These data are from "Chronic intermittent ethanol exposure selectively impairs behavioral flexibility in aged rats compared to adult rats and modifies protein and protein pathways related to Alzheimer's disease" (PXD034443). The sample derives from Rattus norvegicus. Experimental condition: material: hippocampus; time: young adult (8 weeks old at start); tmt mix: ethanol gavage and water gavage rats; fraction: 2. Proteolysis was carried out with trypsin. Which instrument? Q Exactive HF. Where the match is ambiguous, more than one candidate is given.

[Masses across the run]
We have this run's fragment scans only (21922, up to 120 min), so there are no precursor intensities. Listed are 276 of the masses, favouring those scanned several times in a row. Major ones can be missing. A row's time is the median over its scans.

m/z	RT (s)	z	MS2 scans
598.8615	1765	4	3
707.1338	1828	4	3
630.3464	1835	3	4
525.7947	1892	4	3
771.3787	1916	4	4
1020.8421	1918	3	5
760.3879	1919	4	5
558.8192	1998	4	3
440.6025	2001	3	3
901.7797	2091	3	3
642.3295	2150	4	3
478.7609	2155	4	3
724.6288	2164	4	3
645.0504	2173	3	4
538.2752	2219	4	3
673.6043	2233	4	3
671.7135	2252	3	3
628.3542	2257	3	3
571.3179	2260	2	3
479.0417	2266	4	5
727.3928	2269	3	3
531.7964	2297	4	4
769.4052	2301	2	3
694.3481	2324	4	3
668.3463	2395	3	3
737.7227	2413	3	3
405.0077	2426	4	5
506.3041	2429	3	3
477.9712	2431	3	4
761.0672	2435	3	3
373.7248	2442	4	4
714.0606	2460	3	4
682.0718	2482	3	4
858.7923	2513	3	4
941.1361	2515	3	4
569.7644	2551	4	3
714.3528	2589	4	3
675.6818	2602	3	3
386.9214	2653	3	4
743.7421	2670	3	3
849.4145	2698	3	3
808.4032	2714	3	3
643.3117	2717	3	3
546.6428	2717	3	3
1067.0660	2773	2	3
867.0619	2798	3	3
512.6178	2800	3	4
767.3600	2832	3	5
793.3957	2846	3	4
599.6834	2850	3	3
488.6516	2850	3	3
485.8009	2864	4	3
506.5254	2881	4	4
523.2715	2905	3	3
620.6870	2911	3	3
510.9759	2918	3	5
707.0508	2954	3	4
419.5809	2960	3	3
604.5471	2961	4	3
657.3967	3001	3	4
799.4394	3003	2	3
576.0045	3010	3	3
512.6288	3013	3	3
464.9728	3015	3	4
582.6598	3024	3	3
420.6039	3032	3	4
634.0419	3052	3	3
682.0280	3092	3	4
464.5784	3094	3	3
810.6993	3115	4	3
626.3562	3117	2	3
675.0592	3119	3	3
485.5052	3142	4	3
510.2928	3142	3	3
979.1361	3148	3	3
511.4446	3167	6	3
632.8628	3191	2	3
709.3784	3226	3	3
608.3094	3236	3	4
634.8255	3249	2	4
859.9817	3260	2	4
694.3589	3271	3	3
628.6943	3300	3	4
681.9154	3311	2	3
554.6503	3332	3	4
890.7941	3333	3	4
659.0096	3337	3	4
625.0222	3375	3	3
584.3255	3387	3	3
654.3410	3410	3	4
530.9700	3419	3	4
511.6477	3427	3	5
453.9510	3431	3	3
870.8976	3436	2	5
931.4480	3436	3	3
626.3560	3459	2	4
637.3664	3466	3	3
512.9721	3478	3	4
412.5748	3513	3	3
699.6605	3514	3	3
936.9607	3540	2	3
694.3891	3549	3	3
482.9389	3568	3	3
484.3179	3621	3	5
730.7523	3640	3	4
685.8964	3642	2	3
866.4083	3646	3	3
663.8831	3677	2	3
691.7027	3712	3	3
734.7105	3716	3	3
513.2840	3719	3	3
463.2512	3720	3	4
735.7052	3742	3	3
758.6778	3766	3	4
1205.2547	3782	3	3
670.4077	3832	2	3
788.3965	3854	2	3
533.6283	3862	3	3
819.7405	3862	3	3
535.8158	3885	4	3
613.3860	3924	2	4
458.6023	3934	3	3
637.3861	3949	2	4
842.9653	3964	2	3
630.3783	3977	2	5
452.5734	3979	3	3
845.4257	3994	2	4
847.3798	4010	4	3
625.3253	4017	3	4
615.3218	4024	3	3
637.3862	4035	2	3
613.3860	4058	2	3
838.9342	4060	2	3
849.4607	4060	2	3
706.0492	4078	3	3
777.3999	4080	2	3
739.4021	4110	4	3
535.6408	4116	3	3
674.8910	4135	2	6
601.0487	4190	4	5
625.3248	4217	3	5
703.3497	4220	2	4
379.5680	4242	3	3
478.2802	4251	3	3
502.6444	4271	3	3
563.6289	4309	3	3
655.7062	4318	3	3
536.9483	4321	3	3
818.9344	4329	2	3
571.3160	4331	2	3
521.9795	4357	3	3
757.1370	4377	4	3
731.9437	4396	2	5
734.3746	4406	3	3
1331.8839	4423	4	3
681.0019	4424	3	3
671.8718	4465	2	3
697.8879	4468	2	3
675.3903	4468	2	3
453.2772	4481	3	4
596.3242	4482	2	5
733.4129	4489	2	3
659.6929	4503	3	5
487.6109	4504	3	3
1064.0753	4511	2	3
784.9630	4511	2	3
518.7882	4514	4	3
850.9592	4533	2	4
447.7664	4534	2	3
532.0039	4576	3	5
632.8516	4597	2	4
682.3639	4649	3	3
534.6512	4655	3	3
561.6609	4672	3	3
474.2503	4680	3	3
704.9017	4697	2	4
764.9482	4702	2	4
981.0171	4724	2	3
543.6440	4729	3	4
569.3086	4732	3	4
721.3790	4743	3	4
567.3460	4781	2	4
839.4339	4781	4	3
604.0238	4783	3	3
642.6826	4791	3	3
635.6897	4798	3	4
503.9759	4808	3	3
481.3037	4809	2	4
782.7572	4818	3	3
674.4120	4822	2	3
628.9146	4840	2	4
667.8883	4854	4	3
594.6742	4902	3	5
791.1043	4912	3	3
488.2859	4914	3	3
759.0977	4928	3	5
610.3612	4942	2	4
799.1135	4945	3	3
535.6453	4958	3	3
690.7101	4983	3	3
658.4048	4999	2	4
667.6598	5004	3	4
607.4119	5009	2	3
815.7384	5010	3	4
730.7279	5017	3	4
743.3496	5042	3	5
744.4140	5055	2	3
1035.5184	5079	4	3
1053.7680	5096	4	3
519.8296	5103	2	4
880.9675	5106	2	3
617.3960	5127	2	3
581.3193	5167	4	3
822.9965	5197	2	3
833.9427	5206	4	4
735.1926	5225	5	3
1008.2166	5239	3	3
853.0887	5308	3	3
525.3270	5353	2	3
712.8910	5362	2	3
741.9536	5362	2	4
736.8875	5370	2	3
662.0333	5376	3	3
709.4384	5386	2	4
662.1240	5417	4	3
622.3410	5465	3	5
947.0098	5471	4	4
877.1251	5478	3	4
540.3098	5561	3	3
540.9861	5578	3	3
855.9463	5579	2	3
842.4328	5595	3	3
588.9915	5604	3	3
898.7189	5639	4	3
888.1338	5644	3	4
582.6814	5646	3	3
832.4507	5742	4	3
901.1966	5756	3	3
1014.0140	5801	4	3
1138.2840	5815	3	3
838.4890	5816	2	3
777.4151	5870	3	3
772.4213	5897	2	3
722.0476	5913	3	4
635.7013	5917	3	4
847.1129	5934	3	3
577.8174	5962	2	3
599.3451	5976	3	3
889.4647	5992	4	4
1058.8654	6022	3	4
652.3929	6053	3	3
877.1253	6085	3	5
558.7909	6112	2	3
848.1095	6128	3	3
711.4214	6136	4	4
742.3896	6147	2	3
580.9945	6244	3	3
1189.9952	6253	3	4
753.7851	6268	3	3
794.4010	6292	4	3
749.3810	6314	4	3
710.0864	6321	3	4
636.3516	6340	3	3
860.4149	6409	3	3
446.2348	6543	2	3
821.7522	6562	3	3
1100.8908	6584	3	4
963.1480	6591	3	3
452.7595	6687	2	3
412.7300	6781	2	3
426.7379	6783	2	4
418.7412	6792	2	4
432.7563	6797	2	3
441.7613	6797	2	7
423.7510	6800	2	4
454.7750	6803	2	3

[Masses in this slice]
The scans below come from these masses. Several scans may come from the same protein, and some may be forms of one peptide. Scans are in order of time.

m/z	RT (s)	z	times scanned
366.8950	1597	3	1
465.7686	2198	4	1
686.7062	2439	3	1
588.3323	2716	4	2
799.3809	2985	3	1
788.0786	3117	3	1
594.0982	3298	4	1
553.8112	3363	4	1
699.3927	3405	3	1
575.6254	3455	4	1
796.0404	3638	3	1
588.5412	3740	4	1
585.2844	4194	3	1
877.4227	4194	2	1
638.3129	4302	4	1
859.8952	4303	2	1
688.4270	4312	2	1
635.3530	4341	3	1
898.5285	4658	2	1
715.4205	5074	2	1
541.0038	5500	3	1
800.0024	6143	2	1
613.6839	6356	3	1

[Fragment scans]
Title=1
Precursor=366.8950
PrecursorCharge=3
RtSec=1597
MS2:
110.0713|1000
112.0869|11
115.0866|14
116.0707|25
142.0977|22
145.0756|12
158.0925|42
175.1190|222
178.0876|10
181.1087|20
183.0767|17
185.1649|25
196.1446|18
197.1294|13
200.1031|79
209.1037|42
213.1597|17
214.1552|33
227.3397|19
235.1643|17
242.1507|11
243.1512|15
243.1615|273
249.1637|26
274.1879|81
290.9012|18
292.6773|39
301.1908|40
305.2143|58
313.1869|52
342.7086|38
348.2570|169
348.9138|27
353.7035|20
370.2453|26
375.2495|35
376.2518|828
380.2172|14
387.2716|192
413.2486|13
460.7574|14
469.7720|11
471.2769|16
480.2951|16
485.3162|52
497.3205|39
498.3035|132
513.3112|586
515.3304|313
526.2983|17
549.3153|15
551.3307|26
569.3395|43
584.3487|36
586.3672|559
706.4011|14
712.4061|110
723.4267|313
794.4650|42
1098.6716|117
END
Matched peaks: 175.1190 = y1; 274.1879 = y2; 387.2716 = y3; 515.3304 = y4; 586.3672 = y5; 723.4267 = y6; 376.2518 = b1; 513.3112 = b2; 584.3487 = b3; 292.6773 = b3++; 712.4061 = b4; 413.2486 = b5++; 158.0925 = y1-NH3; 370.2453 = y3-NH3; 497.3205 = y4-H2O; 498.3035 = y4-NH3; 569.3395 = y5-NH3; 706.4011 = y6-NH3; 353.7035 = y6-NH3++; 348.2570 = a1; 485.3162 = a2; 1098.6716 = p; 181.1087 = int HA-CO; 185.1649 = int LV-CO; 200.1031 = int AQ; 209.1037 = int HA; 213.1597 = int LV; 214.1552 = int QL-CO; 242.1507 = int QL; 313.1869 = int AQL; 110.0713 = Imm-H; 112.0869 = Imm-R-NH3; 305.2143 = cleaved tag
Candidates:
1. [+304.2071]-AHAQLVR (99%)
Protein: Guanine nucleotide-binding protein G(q) subunit alpha (Gnaq, P82471)

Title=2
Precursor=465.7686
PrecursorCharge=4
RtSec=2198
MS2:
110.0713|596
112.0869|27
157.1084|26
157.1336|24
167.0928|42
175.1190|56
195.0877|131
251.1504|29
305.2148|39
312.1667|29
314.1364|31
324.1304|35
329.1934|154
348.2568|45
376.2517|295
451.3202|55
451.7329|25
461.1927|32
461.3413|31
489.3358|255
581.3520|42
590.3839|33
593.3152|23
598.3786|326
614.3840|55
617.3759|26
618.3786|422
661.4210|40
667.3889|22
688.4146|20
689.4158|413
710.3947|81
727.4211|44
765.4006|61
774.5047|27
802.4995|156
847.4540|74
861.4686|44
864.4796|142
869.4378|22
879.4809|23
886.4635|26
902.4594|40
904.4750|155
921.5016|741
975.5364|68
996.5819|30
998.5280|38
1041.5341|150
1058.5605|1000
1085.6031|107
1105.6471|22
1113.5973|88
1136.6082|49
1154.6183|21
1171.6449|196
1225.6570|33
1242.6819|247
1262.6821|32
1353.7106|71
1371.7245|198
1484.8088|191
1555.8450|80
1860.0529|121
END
Matched peaks: 175.1190 = y1; 329.1934 = y3; 598.3786 = y5; 727.4211 = y6; 864.4796 = y7; 921.5016 = y8; 1058.5605 = y9; 1171.6449 = y10; 1242.6819 = y11; 1371.7245 = y12; 1484.8088 = y13; 376.2517 = b1; 489.3358 = b2; 618.3786 = b3; 689.4158 = b4; 802.4995 = b5; 996.5819 = b7; 1262.6821 = b9; 157.1084 = y1-H2O; 312.1667 = y3-NH3; 581.3520 = y5-NH3; 710.3947 = y6-NH3; 847.4540 = y7-NH3; 904.4750 = y8-NH3; 1041.5341 = y9-NH3; 1154.6183 = y10-NH3; 1225.6570 = y11-NH3; 1353.7106 = y12-H2O; 348.2568 = a1; 461.3413 = a2; 590.3839 = a3; 661.4210 = a4; 774.5047 = a5; 1860.0529 = p; 167.0928 = int HG-CO; 195.0877 = int HG; 251.1504 = int LH; 324.1304 = int GHE; 461.1927 = int HGHE; 110.0713 = Imm-H; 112.0869 = Imm-R-NH3; 305.2148 = cleaved tag
Candidates:
1. [+304.2071]-AIEALHGHELRPGR (99%)
Protein: RNA-binding protein 14 (Rbm14, M0R9Q1)

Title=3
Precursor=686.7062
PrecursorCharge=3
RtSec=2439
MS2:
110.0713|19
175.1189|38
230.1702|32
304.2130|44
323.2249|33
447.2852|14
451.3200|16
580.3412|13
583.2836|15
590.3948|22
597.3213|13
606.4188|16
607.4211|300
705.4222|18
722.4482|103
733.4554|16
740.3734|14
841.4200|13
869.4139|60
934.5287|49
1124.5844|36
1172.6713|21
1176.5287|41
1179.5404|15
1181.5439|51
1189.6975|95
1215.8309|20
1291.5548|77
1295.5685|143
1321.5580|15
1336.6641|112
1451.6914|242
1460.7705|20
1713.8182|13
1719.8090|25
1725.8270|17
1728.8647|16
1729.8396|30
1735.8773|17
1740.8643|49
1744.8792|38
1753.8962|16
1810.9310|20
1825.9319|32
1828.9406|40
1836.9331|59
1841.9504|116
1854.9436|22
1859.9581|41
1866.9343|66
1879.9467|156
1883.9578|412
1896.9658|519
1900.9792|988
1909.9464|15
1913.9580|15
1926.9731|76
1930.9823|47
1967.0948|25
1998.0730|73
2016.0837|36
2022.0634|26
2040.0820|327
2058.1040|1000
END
Matched peaks: 175.1189 = y1; 607.4211 = y2; 304.2130 = y2++; 722.4482 = y3; 934.5287 = y5; 1189.6975 = y7; 580.3412 = b3; 740.3734 = b4; 869.4139 = b5; 1124.5844 = b7; 1336.6641 = b9; 1451.6914 = b10; 590.3948 = y2-NH3; 705.4222 = y3-NH3; 1172.6713 = y7-NH3; 1460.7705 = y9-H2O; 841.4200 = a5; 2058.1040 = p
Candidates:
1. [+304.2071]-GAFC[+57.0215]EVRPDDK[+304.2071]R (99%)
Protein: Protein O-GlcNAcase (Oga, Q8VIJ5)

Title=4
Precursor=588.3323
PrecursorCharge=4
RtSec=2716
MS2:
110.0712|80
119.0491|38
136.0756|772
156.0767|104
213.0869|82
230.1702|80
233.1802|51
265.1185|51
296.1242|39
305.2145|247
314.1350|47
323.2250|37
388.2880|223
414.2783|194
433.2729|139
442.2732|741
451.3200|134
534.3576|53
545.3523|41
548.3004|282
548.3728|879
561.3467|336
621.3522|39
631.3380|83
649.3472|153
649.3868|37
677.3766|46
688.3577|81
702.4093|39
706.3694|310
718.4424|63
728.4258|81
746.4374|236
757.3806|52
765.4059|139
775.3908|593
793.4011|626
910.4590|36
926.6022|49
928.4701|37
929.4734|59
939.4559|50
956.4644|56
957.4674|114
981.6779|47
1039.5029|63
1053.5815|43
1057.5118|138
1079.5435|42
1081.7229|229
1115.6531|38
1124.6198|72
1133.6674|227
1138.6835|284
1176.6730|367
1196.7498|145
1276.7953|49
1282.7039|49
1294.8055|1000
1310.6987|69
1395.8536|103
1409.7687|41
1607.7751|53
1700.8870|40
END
Matched peaks: 451.3200 = y1; 548.3728 = y2; 1081.7229 = y4; 1196.7498 = y5; 433.2729 = b1; 548.3004 = b2; 649.3472 = b3; 706.3694 = b4; 793.4011 = b5; 956.4644 = b6; 1057.5118 = b7; 631.3380 = b3-H2O; 688.3577 = b4-H2O; 775.3908 = b5-H2O; 1039.5029 = b7-H2O; 621.3522 = a3; 765.4059 = a5; 928.4701 = a6; 213.0869 = int PD; 265.1185 = int YT; 296.1242 = int TPD-H2O; 314.1350 = int TPD; 534.3576 = int TK[+304.2071]; 649.3868 = int DTK[+304.2071]; 746.4374 = int PDTK[+304.2071]; 136.0756 = Imm-Y; 305.2145 = cleaved tag
Candidates:
1. [+304.2071]-QDTGSYTPDTK[+304.2071]PK[+304.2071] (99%)
Protein: Modulator of VRAC current 1 (Mlc1, D4ABB2)

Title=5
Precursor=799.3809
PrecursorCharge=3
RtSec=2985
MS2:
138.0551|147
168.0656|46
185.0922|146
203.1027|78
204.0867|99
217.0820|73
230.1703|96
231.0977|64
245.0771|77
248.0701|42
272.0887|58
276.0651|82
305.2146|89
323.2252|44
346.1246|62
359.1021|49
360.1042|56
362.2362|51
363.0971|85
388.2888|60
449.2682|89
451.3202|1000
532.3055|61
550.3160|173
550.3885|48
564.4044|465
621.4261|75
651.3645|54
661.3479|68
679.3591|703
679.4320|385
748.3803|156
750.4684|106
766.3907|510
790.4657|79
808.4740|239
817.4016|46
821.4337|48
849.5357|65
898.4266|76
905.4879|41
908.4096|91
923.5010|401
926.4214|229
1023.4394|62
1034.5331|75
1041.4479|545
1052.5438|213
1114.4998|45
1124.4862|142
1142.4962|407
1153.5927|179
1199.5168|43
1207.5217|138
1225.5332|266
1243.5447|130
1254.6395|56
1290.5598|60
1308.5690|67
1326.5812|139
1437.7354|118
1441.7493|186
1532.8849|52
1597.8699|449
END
Matched peaks: 451.3202 = y1; 564.4044 = y2; 679.4320 = y3; 808.4740 = y4; 923.5010 = y5; 1052.5438 = y6; 1153.5927 = y7; 1254.6395 = y8; 362.2362 = b1; 449.2682 = b2; 550.3160 = b3; 679.3591 = b4; 766.3907 = b5; 926.4214 = b6; 1041.4479 = b7; 1142.4962 = b8; 1243.5447 = b9; 790.4657 = y4-H2O; 905.4879 = y5-H2O; 1034.5331 = y6-H2O; 532.3055 = b3-H2O; 661.3479 = b4-H2O; 748.3803 = b5-H2O; 908.4096 = b6-H2O; 1023.4394 = b7-H2O; 1124.4862 = b8-H2O; 1225.5332 = b9-H2O; 1326.5812 = b10-H2O; 651.3645 = a4; 898.4266 = a6; 1114.4998 = a8; 185.0922 = int TT-H2O; 203.1027 = int TT; 217.0820 = int ES; 231.0977 = int TE; 245.0771 = int ED; 248.0701 = int SC[+57.0215]; 276.0651 = int C[+57.0215]N[+0.9840]; 346.1246 = int TED; 360.1042 = int DED; 363.0971 = int SC[+57.0215]N[+0.9840]; 305.2146 = cleaved tag
Candidates:
1. [+304.2071]-GSTESC[+57.0215]N[+0.9840]TTTEDEDLK[+304.2071] (99%)
Protein: Calcium/calmodulin-dependent protein kinase type II subunit gamma (Camk2g, P11730)

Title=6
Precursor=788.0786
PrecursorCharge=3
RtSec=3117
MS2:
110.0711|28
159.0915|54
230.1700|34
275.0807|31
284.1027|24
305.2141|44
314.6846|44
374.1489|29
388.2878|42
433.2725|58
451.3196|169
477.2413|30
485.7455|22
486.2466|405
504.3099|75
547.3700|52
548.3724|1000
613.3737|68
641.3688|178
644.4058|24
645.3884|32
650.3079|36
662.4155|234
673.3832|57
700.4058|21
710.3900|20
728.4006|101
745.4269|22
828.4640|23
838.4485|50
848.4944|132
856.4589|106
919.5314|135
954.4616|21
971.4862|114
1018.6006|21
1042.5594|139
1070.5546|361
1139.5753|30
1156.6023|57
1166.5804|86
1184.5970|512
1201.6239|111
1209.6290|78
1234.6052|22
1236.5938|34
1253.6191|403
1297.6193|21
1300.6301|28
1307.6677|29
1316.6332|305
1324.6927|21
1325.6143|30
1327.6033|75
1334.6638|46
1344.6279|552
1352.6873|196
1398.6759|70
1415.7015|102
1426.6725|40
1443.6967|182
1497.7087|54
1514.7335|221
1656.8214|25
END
Matched peaks: 451.3196 = y1; 548.3724 = y2; 662.4155 = y3; 848.4944 = y4; 919.5314 = y5; 1018.6006 = y6; 433.2725 = b1; 504.3099 = b2; 641.3688 = b3; 728.4006 = b4; 856.4589 = b5; 971.4862 = b6; 486.2466 = b6++; 1070.5546 = b7; 1184.5970 = b8; 1344.6279 = b9; 1443.6967 = b10; 1514.7335 = b11; 644.4058 = y3-H2O; 645.3884 = y3-NH3; 710.3900 = b4-H2O; 838.4485 = b5-H2O; 954.4616 = b6-NH3; 477.2413 = b6-H2O++; 1166.5804 = b8-H2O; 1327.6033 = b9-NH3; 1426.6725 = b10-NH3; 1497.7087 = b11-NH3; 613.3737 = a3; 700.4058 = a4; 828.4640 = a5; 1042.5594 = a7; 1156.6023 = a8; 1316.6332 = a9; 1415.7015 = a10; 275.0807 = int NC[+57.0215]; 374.1489 = int VNC[+57.0215]; 110.0711 = Imm-H; 159.0915 = Imm-W; 305.2141 = cleaved tag
Candidates:
1. [+304.2071]-QAHSQDVNC[+57.0215]VAWNPK[+304.2071] (99%)
Protein: Probable cytosolic iron-sulfur protein assembly protein CIAO1 (Ciao1, Q5M7T1)

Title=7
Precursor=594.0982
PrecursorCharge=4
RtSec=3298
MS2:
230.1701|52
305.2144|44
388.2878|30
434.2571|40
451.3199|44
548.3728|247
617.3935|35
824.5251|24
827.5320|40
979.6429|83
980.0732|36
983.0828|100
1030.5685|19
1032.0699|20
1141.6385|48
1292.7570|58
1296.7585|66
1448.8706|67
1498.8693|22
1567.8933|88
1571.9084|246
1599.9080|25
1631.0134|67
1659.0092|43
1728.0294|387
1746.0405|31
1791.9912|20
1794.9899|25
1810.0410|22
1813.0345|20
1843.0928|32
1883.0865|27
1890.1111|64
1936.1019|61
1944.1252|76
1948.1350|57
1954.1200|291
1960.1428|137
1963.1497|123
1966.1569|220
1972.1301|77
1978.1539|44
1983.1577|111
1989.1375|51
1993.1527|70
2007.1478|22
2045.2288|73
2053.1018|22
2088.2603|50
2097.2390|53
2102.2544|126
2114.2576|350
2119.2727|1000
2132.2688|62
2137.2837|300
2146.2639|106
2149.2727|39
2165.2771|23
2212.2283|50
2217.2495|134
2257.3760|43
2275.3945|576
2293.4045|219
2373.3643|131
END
Matched peaks: 451.3199 = y1; 548.3728 = y2; 434.2571 = b1; 979.6429 = b3; 1448.8706 = b7; 1659.0092 = b9; 617.3935 = y3-H3PO4; 827.5320 = y5-H3PO4; 1296.7585 = y9-H3PO4; 1728.0294 = b10-H3PO4; 1631.0134 = a9; 2373.3643 = p; 305.2144 = cleaved tag
Candidates:
1. [+304.2071]-EIK[+304.2071]PSERPLS[+79.9663]PK[+304.2071] (99%)
Protein: Rho guanine nucleotide exchange factor 6 (Arhgef6, Q5XXR3)

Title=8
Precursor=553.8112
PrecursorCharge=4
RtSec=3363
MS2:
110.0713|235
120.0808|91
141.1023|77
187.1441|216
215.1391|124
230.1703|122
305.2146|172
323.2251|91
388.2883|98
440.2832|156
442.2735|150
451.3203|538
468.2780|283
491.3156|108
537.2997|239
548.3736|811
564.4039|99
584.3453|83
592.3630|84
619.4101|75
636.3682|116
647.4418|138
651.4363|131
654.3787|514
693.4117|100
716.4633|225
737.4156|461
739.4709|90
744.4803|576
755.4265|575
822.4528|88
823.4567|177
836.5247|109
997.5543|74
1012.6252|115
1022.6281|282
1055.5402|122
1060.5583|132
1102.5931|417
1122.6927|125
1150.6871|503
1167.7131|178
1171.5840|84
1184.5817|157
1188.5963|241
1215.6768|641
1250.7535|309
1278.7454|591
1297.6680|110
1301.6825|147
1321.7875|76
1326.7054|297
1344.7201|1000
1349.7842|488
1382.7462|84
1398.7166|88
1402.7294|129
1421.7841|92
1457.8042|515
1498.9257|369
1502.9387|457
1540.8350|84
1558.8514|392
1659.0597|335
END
Matched peaks: 451.3203 = y1; 744.4803 = y3; 1102.5931 = y6; 1215.6768 = y7; 1344.7201 = y8; 1457.8042 = y9; 1558.8514 = y10; 468.2780 = b1; 654.3787 = b3; 755.4265 = b4; 997.5543 = b6; 1326.7054 = y8-H2O; 1540.8350 = y10-H2O; 537.2997 = b2-H2O; 636.3682 = b3-H2O; 737.4156 = b4-H2O; 440.2832 = a1; 187.1441 = int TL-CO; 215.1391 = int TL; 110.0713 = Imm-H; 305.2146 = cleaved tag
Candidates:
1. [+304.2071]-YSVTLELNEDHRK[+304.2071] (99%)
Protein: La ribonucleoprotein domain family, member 6 (Predicted) (Larp6, A6J549)

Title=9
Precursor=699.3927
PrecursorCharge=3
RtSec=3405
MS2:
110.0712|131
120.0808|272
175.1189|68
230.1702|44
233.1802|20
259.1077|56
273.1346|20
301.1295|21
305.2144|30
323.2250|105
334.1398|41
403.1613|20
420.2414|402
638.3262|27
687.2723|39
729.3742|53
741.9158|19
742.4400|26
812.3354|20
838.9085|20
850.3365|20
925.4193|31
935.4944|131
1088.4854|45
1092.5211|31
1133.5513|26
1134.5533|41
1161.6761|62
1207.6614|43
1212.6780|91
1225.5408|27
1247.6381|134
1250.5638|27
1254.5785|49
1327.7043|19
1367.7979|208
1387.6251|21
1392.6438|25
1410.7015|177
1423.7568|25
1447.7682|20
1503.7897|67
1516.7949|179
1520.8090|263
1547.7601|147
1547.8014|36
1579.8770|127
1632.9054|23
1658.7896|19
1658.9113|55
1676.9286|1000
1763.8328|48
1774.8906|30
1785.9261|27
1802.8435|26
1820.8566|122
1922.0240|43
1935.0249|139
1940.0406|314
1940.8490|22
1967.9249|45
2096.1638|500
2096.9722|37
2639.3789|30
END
Matched peaks: 175.1189 = y1; 638.3262 = y5; 935.4944 = y8; 1367.7979 = y9; 741.9158 = y10++; 1579.8770 = y11; 1676.9286 = y12; 420.2414 = b1; 729.3742 = b4; 1161.6761 = b5; 1658.9113 = y12-H2O; 2096.1638 = p; 742.4400 = int PPDK[+304.2071]; 120.0808 = Imm-F; 305.2144 = cleaved tag
Candidates:
1. [+304.2071]-DPPDK[+304.2071]PTVSQFTR (99%)
Protein: Arginyl-tRNA--protein transferase 1 (Ate1, A0A0G2JX45)

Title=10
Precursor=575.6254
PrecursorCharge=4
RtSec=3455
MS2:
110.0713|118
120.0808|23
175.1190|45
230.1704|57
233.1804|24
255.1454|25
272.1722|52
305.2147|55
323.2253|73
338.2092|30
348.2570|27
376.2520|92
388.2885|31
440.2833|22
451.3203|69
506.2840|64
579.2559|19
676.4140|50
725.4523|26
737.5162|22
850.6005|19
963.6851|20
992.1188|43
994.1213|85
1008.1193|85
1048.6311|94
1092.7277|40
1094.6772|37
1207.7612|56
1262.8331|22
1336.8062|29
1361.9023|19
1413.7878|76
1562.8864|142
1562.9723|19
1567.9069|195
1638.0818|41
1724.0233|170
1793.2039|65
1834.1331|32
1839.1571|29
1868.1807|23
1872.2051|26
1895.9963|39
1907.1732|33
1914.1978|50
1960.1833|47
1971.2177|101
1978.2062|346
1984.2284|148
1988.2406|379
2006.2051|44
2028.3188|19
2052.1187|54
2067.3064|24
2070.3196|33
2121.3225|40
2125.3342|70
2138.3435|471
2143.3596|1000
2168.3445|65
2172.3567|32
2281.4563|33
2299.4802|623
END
Matched peaks: 175.1190 = y1; 272.1722 = y2; 506.2840 = y4; 1094.6772 = y7; 1207.7612 = y8; 1336.8062 = y9; 725.4523 = y10++; 1562.9723 = y11; 737.5162 = b1; 850.6005 = b2; 963.6851 = b3; 1092.7277 = b4; 1262.8331 = b6; 1361.9023 = b7; 2028.3188 = b10; 255.1454 = y2-NH3; 2299.4802 = p; 110.0713 = Imm-H; 305.2147 = cleaved tag
Candidates:
1. [+304.2071]-K[+304.2071]LLELGVK[+304.2071]PHPR (90%)
Protein: Family with sequence similarity 171, member A2 (Fam171a2, D3ZT47)

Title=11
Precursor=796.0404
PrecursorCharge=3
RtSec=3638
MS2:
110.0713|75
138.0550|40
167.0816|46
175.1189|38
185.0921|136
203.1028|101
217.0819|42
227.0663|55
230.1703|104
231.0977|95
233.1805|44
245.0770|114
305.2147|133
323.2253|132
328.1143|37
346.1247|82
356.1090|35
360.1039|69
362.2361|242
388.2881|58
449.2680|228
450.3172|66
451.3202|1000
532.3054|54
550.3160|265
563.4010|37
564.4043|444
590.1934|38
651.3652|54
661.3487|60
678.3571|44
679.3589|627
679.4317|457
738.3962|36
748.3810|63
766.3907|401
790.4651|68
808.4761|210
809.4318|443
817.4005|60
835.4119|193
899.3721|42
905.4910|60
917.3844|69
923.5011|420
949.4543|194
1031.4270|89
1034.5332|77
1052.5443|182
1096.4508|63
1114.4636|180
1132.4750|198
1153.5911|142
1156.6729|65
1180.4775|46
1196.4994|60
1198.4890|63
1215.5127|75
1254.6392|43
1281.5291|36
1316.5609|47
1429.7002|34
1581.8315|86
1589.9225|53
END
Relative to scan 5, the neutral mass is about 10.02 Da lighter. Recurring here: scan 5's y1, y2, y3, y4, y5, y6, y7 and y8. Shifted by that mass: that scan's b7 to 1031.4270, b8 to 1132.4750.
Matched peaks: 451.3202 = y1; 564.4043 = y2; 679.4317 = y3; 808.4761 = y4; 923.5011 = y5; 1052.5443 = y6; 1153.5911 = y7; 1254.6392 = y8; 362.2361 = b1; 449.2680 = b2; 550.3160 = b3; 679.3589 = b4; 766.3907 = b5; 917.3844 = b6; 1031.4270 = b7; 1132.4750 = b8; 790.4651 = y4-H2O; 905.4910 = y5-H2O; 1034.5332 = y6-H2O; 532.3054 = b3-H2O; 661.3487 = b4-H2O; 748.3810 = b5-H2O; 899.3721 = b6-H2O; 1114.4636 = b8-H2O; 1215.5127 = b9-H2O; 1316.5609 = b10-H2O; 651.3652 = a4; 738.3962 = a5; 185.0921 = int TT-H2O; 203.1028 = int TT; 217.0819 = int ES; 227.0663 = int ED-H2O; 231.0977 = int TE; 245.0770 = int ED; 328.1143 = int TED-H2O; 346.1247 = int TED; 360.1039 = int DED; 305.2147 = cleaved tag
Candidates:
1. [+304.2071]-GSTESC[+47.9847]NTTTEDEDLK[+304.2071] (90%)
Protein: Calcium/calmodulin-dependent protein kinase type II subunit gamma (Camk2g, P11730)

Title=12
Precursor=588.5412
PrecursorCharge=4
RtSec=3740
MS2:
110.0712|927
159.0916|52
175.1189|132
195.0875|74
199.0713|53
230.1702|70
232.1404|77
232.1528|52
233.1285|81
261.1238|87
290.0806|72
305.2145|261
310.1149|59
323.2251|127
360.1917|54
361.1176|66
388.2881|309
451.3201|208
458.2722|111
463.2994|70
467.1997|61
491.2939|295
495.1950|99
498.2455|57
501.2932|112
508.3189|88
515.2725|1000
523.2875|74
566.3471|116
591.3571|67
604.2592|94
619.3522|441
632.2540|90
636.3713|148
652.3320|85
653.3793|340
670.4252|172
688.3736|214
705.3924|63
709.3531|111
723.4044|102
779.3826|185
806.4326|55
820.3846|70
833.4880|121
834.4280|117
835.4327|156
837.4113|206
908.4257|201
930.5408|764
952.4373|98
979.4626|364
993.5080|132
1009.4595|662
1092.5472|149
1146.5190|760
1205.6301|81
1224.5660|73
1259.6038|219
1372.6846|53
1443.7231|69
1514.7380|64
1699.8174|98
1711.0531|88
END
Matched peaks: 175.1189 = y1; 232.1404 = y2; 515.2725 = y4; 652.3320 = y5; 709.3531 = y6; 837.4113 = y7; 952.4373 = y8; 1009.4595 = y9; 1146.5190 = y10; 1259.6038 = y11; 1372.6846 = y12; 1443.7231 = y13; 491.2939 = b1; 619.3522 = b2; 779.3826 = b3; 908.4257 = b4; 979.4626 = b5; 1092.5472 = b6; 1205.6301 = b7; 1514.7380 = b10; 1699.8174 = b12; 498.2455 = y4-NH3; 820.3846 = y7-NH3; 463.2994 = a1; 591.3571 = a2; 195.0875 = int HG; 290.0806 = int C[+57.0215]E; 310.1149 = int HGD; 361.1176 = int C[+57.0215]EA; 110.0712 = Imm-H; 159.0916 = Imm-W; 305.2145 = cleaved tag
Candidates:
1. [+304.2071]-WQC[+57.0215]EAILHGDQGHPWGR (99%)
Protein: Integrin subunit alpha D (Itgam, A0A0G2K4L8)

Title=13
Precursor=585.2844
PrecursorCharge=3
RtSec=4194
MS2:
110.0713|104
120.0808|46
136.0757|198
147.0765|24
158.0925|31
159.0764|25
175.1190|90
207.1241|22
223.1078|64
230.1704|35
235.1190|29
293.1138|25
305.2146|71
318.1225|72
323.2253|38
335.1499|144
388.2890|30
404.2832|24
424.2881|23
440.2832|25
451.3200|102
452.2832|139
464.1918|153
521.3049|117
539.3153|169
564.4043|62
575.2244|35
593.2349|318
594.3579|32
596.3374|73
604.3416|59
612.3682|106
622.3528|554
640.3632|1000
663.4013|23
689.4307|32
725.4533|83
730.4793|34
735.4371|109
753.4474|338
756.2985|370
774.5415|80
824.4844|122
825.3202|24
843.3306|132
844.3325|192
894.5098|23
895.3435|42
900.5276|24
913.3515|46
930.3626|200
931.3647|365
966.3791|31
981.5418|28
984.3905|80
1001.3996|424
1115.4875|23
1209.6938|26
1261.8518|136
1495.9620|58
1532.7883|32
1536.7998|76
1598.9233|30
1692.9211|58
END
Matched peaks: 175.1190 = y1; 335.1499 = y2; 464.1918 = y3; 593.2349 = y4; 756.2985 = y5; 843.3306 = y6; 930.3626 = y7; 1001.3996 = y8; 452.2832 = b1; 539.3153 = b2; 640.3632 = b3; 753.4474 = b4; 824.4844 = b5; 158.0925 = y1-NH3; 318.1225 = y2-NH3; 575.2244 = y4-H2O; 825.3202 = y6-H2O; 521.3049 = b2-H2O; 622.3528 = b3-H2O; 735.4371 = b4-H2O; 424.2881 = a1; 612.3682 = a3; 725.4533 = a4; 159.0764 = int AS; 293.1138 = int YE; 120.0808 = Imm-F; 136.0757 = Imm-Y; 305.2146 = cleaved tag
Candidates:
1. [+304.2071]-FSTIASSYEEC[+57.0215]R (99%)
Protein: Dipeptidyl peptidase 3 (Dpp3, O55096)

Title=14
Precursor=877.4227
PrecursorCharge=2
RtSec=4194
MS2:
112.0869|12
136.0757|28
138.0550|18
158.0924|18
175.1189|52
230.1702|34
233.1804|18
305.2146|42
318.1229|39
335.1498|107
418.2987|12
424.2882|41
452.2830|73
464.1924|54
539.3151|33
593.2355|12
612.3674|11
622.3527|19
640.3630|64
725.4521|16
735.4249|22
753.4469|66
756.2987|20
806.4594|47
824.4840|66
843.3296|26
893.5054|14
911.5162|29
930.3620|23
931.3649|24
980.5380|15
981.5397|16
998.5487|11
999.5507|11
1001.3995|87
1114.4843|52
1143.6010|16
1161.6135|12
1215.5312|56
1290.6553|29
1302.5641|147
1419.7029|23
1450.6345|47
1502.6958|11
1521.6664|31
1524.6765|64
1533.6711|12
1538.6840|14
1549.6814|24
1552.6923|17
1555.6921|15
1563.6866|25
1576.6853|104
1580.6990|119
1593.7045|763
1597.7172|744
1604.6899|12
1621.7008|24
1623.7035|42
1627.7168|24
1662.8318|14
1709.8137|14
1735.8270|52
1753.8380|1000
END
Same neutral mass as scan 13, at another charge and at about the same time. The peaks in common include that scan's y1, y2, y3, y4, y5, y6, y7 and y8.
Matched peaks: 175.1189 = y1; 335.1498 = y2; 464.1924 = y3; 593.2355 = y4; 756.2987 = y5; 843.3296 = y6; 930.3620 = y7; 1001.3995 = y8; 1114.4843 = y9; 1215.5312 = y10; 1302.5641 = y11; 452.2830 = b1; 539.3151 = b2; 640.3630 = b3; 753.4469 = b4; 824.4840 = b5; 911.5162 = b6; 998.5487 = b7; 1161.6135 = b8; 1290.6553 = b9; 1419.7029 = b10; 158.0924 = y1-NH3; 318.1229 = y2-NH3; 622.3527 = b3-H2O; 893.5054 = b6-H2O; 980.5380 = b7-H2O; 1143.6010 = b8-H2O; 424.2882 = a1; 612.3674 = a3; 725.4521 = a4; 1753.8380 = p; 112.0869 = Imm-R-NH3; 136.0757 = Imm-Y; 305.2146 = cleaved tag; 931.3649 = y7 isotope; 981.5397 = b7-H2O isotope; 999.5507 = b7 isotope
Candidates:
1. [+304.2071]-FSTIASSYEEC[+57.0215]R (99%)
Protein: Dipeptidyl peptidase 3 (Dpp3, O55096)

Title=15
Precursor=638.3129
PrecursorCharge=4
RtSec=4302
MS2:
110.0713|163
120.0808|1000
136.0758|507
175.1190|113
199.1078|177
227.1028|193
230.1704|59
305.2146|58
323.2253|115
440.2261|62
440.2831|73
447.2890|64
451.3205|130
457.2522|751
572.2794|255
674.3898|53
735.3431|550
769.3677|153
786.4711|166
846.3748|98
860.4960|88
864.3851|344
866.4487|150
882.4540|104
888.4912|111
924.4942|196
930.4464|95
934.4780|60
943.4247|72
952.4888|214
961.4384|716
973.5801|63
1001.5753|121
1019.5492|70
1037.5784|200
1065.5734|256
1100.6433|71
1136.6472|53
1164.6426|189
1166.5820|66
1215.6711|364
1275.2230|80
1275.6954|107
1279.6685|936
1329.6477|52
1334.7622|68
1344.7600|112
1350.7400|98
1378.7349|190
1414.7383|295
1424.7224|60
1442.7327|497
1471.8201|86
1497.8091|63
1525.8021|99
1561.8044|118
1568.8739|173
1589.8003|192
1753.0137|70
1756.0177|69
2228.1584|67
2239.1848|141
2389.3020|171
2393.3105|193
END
Matched peaks: 175.1190 = y1; 457.2522 = y4; 572.2794 = y5; 735.3431 = y6; 864.3851 = y7; 961.4384 = y8; 952.4888 = b5; 1065.5734 = b6; 1164.6426 = b7; 1279.6685 = b8; 1442.7327 = b9; 1589.8003 = b10; 440.2261 = y4-NH3; 846.3748 = y7-H2O; 943.4247 = y8-H2O; 888.4912 = b5-CH4SO; 934.4780 = b5-H2O; 1001.5753 = b6-CH4SO; 1100.6433 = b7-CH4SO; 1215.6711 = b8-CH4SO; 1378.7349 = b9-CH4SO; 1424.7224 = b9-H2O; 1525.8021 = b10-CH4SO; 924.4942 = a5; 1037.5784 = a6; 1136.6472 = a7; 1414.7383 = a9; 1561.8044 = a10; 199.1078 = int PE-CO; 227.1028 = int PE; 110.0713 = Imm-H; 120.0808 = Imm-F; 136.0758 = Imm-Y; 305.2146 = cleaved tag
Candidates:
1. [+304.2071]-IM[+15.9949]YSHLVDYFPEYDGPQR (99%)
Protein: Guanine nucleotide-binding protein G(q) subunit alpha (Gnaq, P82471)

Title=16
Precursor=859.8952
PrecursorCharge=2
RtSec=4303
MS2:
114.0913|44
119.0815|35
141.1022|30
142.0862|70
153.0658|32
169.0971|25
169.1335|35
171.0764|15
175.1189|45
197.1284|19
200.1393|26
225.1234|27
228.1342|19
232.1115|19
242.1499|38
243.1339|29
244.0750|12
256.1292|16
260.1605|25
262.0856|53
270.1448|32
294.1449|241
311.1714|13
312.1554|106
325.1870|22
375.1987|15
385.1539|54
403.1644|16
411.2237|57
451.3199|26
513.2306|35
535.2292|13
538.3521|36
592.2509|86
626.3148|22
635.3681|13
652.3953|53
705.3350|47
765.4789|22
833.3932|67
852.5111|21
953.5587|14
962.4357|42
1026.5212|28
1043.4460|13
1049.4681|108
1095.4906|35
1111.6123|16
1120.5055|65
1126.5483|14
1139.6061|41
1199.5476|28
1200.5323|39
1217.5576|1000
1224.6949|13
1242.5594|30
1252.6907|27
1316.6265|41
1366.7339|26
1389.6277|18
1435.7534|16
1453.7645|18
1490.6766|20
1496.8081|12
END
Matched peaks: 175.1189 = y1; 375.1987 = y3; 535.2292 = y4; 592.2509 = y5; 705.3350 = y6; 833.3932 = y7; 962.4357 = y8; 1049.4681 = y9; 1120.5055 = y10; 1217.5576 = y11; 1316.6265 = y12; 142.0862 = b1; 243.1339 = b2; 403.1644 = b3; 1199.5476 = y11-H2O; 1200.5323 = y11-NH3; 225.1234 = b2-H2O; 385.1539 = b3-H2O; 114.0913 = a1; 141.1022 = int PA-CO; 169.0971 = int PA; 169.1335 = int VP-CO; 197.1284 = int VP; 242.1499 = int QI; 244.0750 = int TC[+57.0215]-H2O; 256.1292 = int PAS; 262.0856 = int TC[+57.0215]; 513.2306 = int PASEQ; 626.3148 = int PASEQI
Candidates:
1. [+42.0106]-VTC[+57.0215]VPASEQIGC[+57.0215]AER (99%)
Protein: Non-lysosomal glucosylceramidase (Gba2, Q5M868)

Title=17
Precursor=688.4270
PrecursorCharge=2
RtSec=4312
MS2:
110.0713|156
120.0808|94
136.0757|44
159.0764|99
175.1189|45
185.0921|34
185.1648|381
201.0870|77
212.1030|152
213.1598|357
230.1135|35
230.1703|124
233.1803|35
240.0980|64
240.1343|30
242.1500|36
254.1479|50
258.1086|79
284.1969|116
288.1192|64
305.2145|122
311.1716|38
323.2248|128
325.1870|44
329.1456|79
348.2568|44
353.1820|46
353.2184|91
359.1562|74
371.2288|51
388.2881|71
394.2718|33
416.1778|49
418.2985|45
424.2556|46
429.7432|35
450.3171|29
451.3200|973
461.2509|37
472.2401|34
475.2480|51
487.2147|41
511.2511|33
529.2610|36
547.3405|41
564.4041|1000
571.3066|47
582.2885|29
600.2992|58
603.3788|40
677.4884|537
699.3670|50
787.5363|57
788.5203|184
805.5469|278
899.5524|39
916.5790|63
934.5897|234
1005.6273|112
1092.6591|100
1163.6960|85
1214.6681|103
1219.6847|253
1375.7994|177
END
Matched peaks: 451.3200 = y1; 564.4041 = y2; 677.4884 = y3; 805.5469 = y4; 934.5897 = y5; 1005.6273 = y6; 1092.6591 = y7; 1163.6960 = y8; 213.1598 = b2; 284.1969 = b3; 371.2288 = b4; 571.3066 = b6; 699.3670 = b7; 787.5363 = y4-H2O; 788.5203 = y4-NH3; 916.5790 = y5-H2O; 353.2184 = b4-H2O; 424.2556 = b5-H2O; 185.1648 = a2; 159.0764 = int AS; 201.0870 = int AE; 212.1030 = int ASA-H2O; 230.1135 = int ASA; 240.0980 = int EQ-H2O; 242.1500 = int QL; 258.1086 = int EQ; 288.1192 = int SAE; 329.1456 = int AEQ; 359.1562 = int ASAE; 416.1778 = int SAEQ; 305.2145 = cleaved tag
Candidates:
1. LVASAEQLLK[+304.2071] (99%)
Protein: Dipeptidyl peptidase 3 (Dpp3, O55096)

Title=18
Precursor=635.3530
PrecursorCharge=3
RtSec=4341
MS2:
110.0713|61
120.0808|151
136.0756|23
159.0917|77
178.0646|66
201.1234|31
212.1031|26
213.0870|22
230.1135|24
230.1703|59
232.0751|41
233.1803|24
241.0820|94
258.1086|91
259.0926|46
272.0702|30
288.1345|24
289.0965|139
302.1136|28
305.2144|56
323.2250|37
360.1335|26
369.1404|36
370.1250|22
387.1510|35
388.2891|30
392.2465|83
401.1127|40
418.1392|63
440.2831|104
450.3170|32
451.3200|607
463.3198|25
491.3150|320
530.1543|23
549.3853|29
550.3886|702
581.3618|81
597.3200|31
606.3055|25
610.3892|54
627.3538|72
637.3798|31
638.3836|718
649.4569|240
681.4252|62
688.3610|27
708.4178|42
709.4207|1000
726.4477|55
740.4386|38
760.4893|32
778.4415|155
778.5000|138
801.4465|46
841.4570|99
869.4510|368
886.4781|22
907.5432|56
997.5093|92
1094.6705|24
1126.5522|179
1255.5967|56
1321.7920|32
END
Matched peaks: 451.3200 = y1; 550.3886 = y2; 649.4569 = y3; 778.5000 = y4; 907.5432 = y5; 392.2465 = b1; 491.3150 = b2; 638.3836 = b3; 709.4207 = b4; 869.4510 = b5; 997.5093 = b6; 1126.5522 = b7; 1255.5967 = b8; 760.4893 = y4-H2O; 463.3198 = a2; 610.3892 = a3; 681.4252 = a4; 841.4570 = a5; 230.1135 = int QE-CO; 232.0751 = int AC[+57.0215]; 241.0820 = int EE-H2O; 258.1086 = int QE; 259.0926 = int EE; 289.0965 = int C[+57.0215]Q; 360.1335 = int AC[+57.0215]Q; 369.1404 = int QEE-H2O; 387.1510 = int QEE; 418.1392 = int C[+57.0215]QE; 120.0808 = Imm-F; 305.2144 = cleaved tag
Candidates:
1. [+304.2071]-SVFAC[+57.0215]QEEVVK[+304.2071] (99%)
Protein: Integrin subunit alpha D (Itgam, A0A0G2K4L8)

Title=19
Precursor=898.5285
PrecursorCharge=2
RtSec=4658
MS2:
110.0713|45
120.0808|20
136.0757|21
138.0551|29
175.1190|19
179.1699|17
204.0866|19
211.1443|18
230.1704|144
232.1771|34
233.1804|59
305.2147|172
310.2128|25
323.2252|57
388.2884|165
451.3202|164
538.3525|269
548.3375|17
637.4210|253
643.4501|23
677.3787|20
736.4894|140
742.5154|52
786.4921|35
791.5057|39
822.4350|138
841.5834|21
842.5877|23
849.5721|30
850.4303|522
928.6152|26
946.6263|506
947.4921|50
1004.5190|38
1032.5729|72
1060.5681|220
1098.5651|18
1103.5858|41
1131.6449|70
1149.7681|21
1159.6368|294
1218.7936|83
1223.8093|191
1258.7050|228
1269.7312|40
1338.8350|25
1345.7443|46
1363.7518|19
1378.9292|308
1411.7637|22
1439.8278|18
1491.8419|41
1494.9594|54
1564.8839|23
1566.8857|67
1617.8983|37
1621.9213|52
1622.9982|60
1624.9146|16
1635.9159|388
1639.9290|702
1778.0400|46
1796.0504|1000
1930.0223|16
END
Matched peaks: 451.3202 = y1; 538.3525 = y2; 637.4210 = y3; 736.4894 = y4; 849.5721 = y5; 946.6263 = y6; 1378.9292 = y7; 1622.9982 = y9; 850.4303 = b4; 947.4921 = b5; 1060.5681 = b6; 1159.6368 = b7; 1258.7050 = b8; 1345.7443 = b9; 928.6152 = y6-H2O; 822.4350 = a4; 1032.5729 = a6; 1131.6449 = a7; 1796.0504 = p; 211.1443 = int PL; 310.2128 = int PLV; 548.3375 = int DK[+304.2071]; 643.4501 = int K[+304.2071]PL; 677.3787 = int EDK[+304.2071]; 742.5154 = int K[+304.2071]PLV; 305.2147 = cleaved tag
Candidates:
1. [+42.0106]-MEDK[+304.2071]PLVVSK[+304.2071] (99%)
Protein: RCG42703, isoform CRA_a (Psmg3, A6K1T8)

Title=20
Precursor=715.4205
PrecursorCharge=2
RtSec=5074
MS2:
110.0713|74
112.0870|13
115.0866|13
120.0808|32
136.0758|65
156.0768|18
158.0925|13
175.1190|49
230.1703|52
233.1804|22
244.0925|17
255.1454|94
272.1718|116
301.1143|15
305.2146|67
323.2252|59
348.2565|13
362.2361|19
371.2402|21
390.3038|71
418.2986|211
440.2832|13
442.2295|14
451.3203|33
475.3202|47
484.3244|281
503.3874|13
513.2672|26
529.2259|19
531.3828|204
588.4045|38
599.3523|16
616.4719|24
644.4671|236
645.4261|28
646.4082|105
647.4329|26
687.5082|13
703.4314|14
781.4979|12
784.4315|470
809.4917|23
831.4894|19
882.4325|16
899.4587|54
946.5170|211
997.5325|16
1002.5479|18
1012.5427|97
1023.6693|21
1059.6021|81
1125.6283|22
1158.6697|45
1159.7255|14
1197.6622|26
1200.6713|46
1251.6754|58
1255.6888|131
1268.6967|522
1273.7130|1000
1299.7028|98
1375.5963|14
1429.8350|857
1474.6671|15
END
Matched peaks: 175.1190 = y1; 272.1718 = y2; 371.2402 = y3; 484.3244 = y4; 599.3523 = y5; 784.4315 = y7; 899.4587 = y8; 1012.5427 = y9; 418.2986 = b1; 531.3828 = b2; 646.4082 = b3; 703.4314 = b4; 831.4894 = b5; 946.5170 = b6; 1059.6021 = b7; 1158.6697 = b8; 158.0925 = y1-NH3; 255.1454 = y2-NH3; 882.4325 = y8-NH3; 390.3038 = a1; 503.3874 = a2; 1429.8350 = p; 301.1143 = int DGQ; 112.0870 = Imm-R-NH3; 305.2146 = cleaved tag
Candidates:
1. [+304.2071]-LLDGQDLVPR (99%)
Protein: Protein FAM234A (Fam234a, Q5M7W6)

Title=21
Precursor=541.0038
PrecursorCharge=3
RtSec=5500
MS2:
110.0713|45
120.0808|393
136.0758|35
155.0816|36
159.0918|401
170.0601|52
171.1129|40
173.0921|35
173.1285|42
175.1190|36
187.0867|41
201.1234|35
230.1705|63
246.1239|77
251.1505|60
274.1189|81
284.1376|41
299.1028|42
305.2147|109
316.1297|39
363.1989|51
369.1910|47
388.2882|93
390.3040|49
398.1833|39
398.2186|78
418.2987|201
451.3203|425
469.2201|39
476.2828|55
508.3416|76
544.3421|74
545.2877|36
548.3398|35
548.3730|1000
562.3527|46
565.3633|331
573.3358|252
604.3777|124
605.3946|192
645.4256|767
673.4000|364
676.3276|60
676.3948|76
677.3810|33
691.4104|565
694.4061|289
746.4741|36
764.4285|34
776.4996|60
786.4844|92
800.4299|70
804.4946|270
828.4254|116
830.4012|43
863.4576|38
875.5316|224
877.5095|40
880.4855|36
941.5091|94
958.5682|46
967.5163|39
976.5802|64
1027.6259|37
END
Matched peaks: 451.3203 = y1; 548.3730 = y2; 645.4256 = y3; 746.4741 = y4; 418.2987 = b1; 604.3777 = b2; 691.4104 = b3; 804.4946 = b4; 875.5316 = b5; 976.5802 = b6; 673.4000 = b3-H2O; 786.4844 = b4-H2O; 958.5682 = b6-H2O; 390.3040 = a1; 776.4996 = a4; 155.0816 = int AT-H2O; 173.0921 = int AT; 173.1285 = int SL-CO; 201.1234 = int SL; 246.1239 = int WS-CO; 274.1189 = int WS; 159.0918 = Imm-W; 305.2147 = cleaved tag
Candidates:
1. [+304.2071]-LWSLATPPK[+304.2071] (99%)
Protein: La ribonucleoprotein domain family, member 6 (Predicted) (Larp6, A6J549)

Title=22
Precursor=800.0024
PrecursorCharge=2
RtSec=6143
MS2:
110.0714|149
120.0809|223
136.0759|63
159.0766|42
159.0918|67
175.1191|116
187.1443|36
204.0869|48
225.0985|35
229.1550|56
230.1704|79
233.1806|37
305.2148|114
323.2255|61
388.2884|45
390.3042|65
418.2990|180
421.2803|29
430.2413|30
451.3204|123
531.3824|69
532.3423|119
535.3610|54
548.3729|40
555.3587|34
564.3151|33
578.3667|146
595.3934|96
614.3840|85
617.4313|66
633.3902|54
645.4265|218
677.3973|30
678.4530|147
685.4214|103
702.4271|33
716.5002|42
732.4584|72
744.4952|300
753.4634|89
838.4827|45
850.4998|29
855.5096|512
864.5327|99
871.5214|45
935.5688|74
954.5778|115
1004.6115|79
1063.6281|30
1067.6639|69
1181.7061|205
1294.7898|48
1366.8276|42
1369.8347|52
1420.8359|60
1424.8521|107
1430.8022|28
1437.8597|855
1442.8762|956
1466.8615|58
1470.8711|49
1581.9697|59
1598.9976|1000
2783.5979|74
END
Matched peaks: 175.1191 = y1; 595.3934 = y5; 855.5096 = y7; 954.5778 = y8; 1067.6639 = y9; 1181.7061 = y10; 418.2990 = b1; 532.3423 = b2; 645.4265 = b3; 744.4952 = b4; 1004.6115 = b6; 578.3667 = y5-NH3; 838.4827 = y7-NH3; 390.3042 = a1; 617.4313 = a3; 716.5002 = a4; 1598.9976 = p; 421.2803 = int PPLL; 136.0759 = Imm-Y; 305.2148 = cleaved tag
Candidates:
1. [+304.2071]-LNLVPYPPLLR (99%)
Protein: SplA/ryanodine receptor domain and SOCS box containing 3 (Mrps34, D4ABM5)

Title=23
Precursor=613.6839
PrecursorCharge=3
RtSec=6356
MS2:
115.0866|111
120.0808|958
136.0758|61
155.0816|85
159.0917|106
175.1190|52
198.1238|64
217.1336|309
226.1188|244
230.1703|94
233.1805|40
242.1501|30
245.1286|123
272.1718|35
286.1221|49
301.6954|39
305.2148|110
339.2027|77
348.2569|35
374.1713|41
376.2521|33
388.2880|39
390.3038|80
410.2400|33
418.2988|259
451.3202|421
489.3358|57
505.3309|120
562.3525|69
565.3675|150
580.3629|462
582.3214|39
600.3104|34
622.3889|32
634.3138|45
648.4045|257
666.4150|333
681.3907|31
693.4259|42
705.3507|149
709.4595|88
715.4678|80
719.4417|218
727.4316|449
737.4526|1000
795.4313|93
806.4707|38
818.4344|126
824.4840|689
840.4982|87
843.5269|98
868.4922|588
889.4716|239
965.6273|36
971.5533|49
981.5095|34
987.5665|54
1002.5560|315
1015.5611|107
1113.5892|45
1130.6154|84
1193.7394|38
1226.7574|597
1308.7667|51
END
Matched peaks: 451.3202 = y1; 580.3629 = y2; 727.4316 = y3; 824.4840 = y4; 971.5533 = y5; 418.2988 = b1; 565.3675 = b2; 666.4150 = b3; 737.4526 = b4; 868.4922 = b5; 1015.5611 = b6; 562.3525 = y2-H2O; 806.4707 = y4-H2O; 648.4045 = b3-H2O; 719.4417 = b4-H2O; 390.3038 = a1; 709.4595 = a4; 840.4982 = a5; 987.5665 = a6; 217.1336 = int FP-CO; 245.1286 = int FP; 374.1713 = int PFE; 120.0808 = Imm-F; 305.2148 = cleaved tag
Candidates:
1. [+304.2071]-IFTAMFPFEK[+304.2071] (99%)
Protein: Integrin subunit alpha D (Itgam, A0A0G2K4L8)

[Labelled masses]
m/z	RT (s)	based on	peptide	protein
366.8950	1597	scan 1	[+304.2071]-AHAQLVR	Gnaq
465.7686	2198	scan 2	[+304.2071]-AIEALHGHELRPGR	Rbm14
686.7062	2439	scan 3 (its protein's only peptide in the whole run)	[+304.2071]-GAFC[+57.0215]EVRPDDK[+304.2071]R	Oga (rests on one peptide)
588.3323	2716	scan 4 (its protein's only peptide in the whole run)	[+304.2071]-QDTGSYTPDTK[+304.2071]PK[+304.2071]	Mlc1 (rests on one peptide)
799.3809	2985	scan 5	[+304.2071]-GSTESC[+57.0215]N[+0.9840]TTTEDEDLK[+304.2071]	Camk2g
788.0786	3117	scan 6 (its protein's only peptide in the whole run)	[+304.2071]-QAHSQDVNC[+57.0215]VAWNPK[+304.2071]	Ciao1 (rests on one peptide)
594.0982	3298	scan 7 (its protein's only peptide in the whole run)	[+304.2071]-EIK[+304.2071]PSERPLS[+79.9663]PK[+304.2071]	Arhgef6 (rests on one peptide)
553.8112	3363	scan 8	[+304.2071]-YSVTLELNEDHRK[+304.2071]	Larp6
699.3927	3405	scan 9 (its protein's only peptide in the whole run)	[+304.2071]-DPPDK[+304.2071]PTVSQFTR	Ate1 (rests on one peptide)
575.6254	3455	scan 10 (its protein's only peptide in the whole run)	[+304.2071]-K[+304.2071]LLELGVK[+304.2071]PHPR	Fam171a2 (rests on one peptide)
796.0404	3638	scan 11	[+304.2071]-GSTESC[+47.9847]NTTTEDEDLK[+304.2071]	Camk2g
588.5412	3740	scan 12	[+304.2071]-WQC[+57.0215]EAILHGDQGHPWGR	Itgam
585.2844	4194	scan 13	[+304.2071]-FSTIASSYEEC[+57.0215]R	Dpp3
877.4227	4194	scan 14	[+304.2071]-FSTIASSYEEC[+57.0215]R	Dpp3
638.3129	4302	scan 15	[+304.2071]-IM[+15.9949]YSHLVDYFPEYDGPQR	Gnaq
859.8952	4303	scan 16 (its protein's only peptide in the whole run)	[+42.0106]-VTC[+57.0215]VPASEQIGC[+57.0215]AER	Gba2 (rests on one peptide)
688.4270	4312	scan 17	LVASAEQLLK[+304.2071]	Dpp3
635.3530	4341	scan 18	[+304.2071]-SVFAC[+57.0215]QEEVVK[+304.2071]	Itgam
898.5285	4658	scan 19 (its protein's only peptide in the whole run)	[+42.0106]-MEDK[+304.2071]PLVVSK[+304.2071]	Psmg3 (rests on one peptide)
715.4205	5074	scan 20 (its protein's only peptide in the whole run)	[+304.2071]-LLDGQDLVPR	Fam234a (rests on one peptide)
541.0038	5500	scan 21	[+304.2071]-LWSLATPPK[+304.2071]	Larp6
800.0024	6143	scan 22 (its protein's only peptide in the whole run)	[+304.2071]-LNLVPYPPLLR	Mrps34 (rests on one peptide)
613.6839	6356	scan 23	[+304.2071]-IFTAMFPFEK[+304.2071]	Itgam

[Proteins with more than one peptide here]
- Scans 1 and 15: 2 peptides of Guanine nucleotide-binding protein G(q) subunit alpha (Gnaq, P82471). These scans cover residues 108-114 and 283-300 of its 359 residues.
- Scans 8 and 21: 2 peptides of La ribonucleoprotein domain family, member 6 (Predicted) (Larp6, A6J549). These scans cover residues 154-166 and 197-205 of its 492 residues.
- Scans 12, 18 and 23: 3 peptides of Integrin subunit alpha D (Itgam, A0A0G2K4L8). These scans cover residues 504-520, 635-645 and 760-769 of its 1152 residues.
- Scans 13, 14 and 17: 2 peptides of Dipeptidyl peptidase 3 (Dpp3, O55096). These scans cover residues 346-355 and 499-510 of its 738 residues.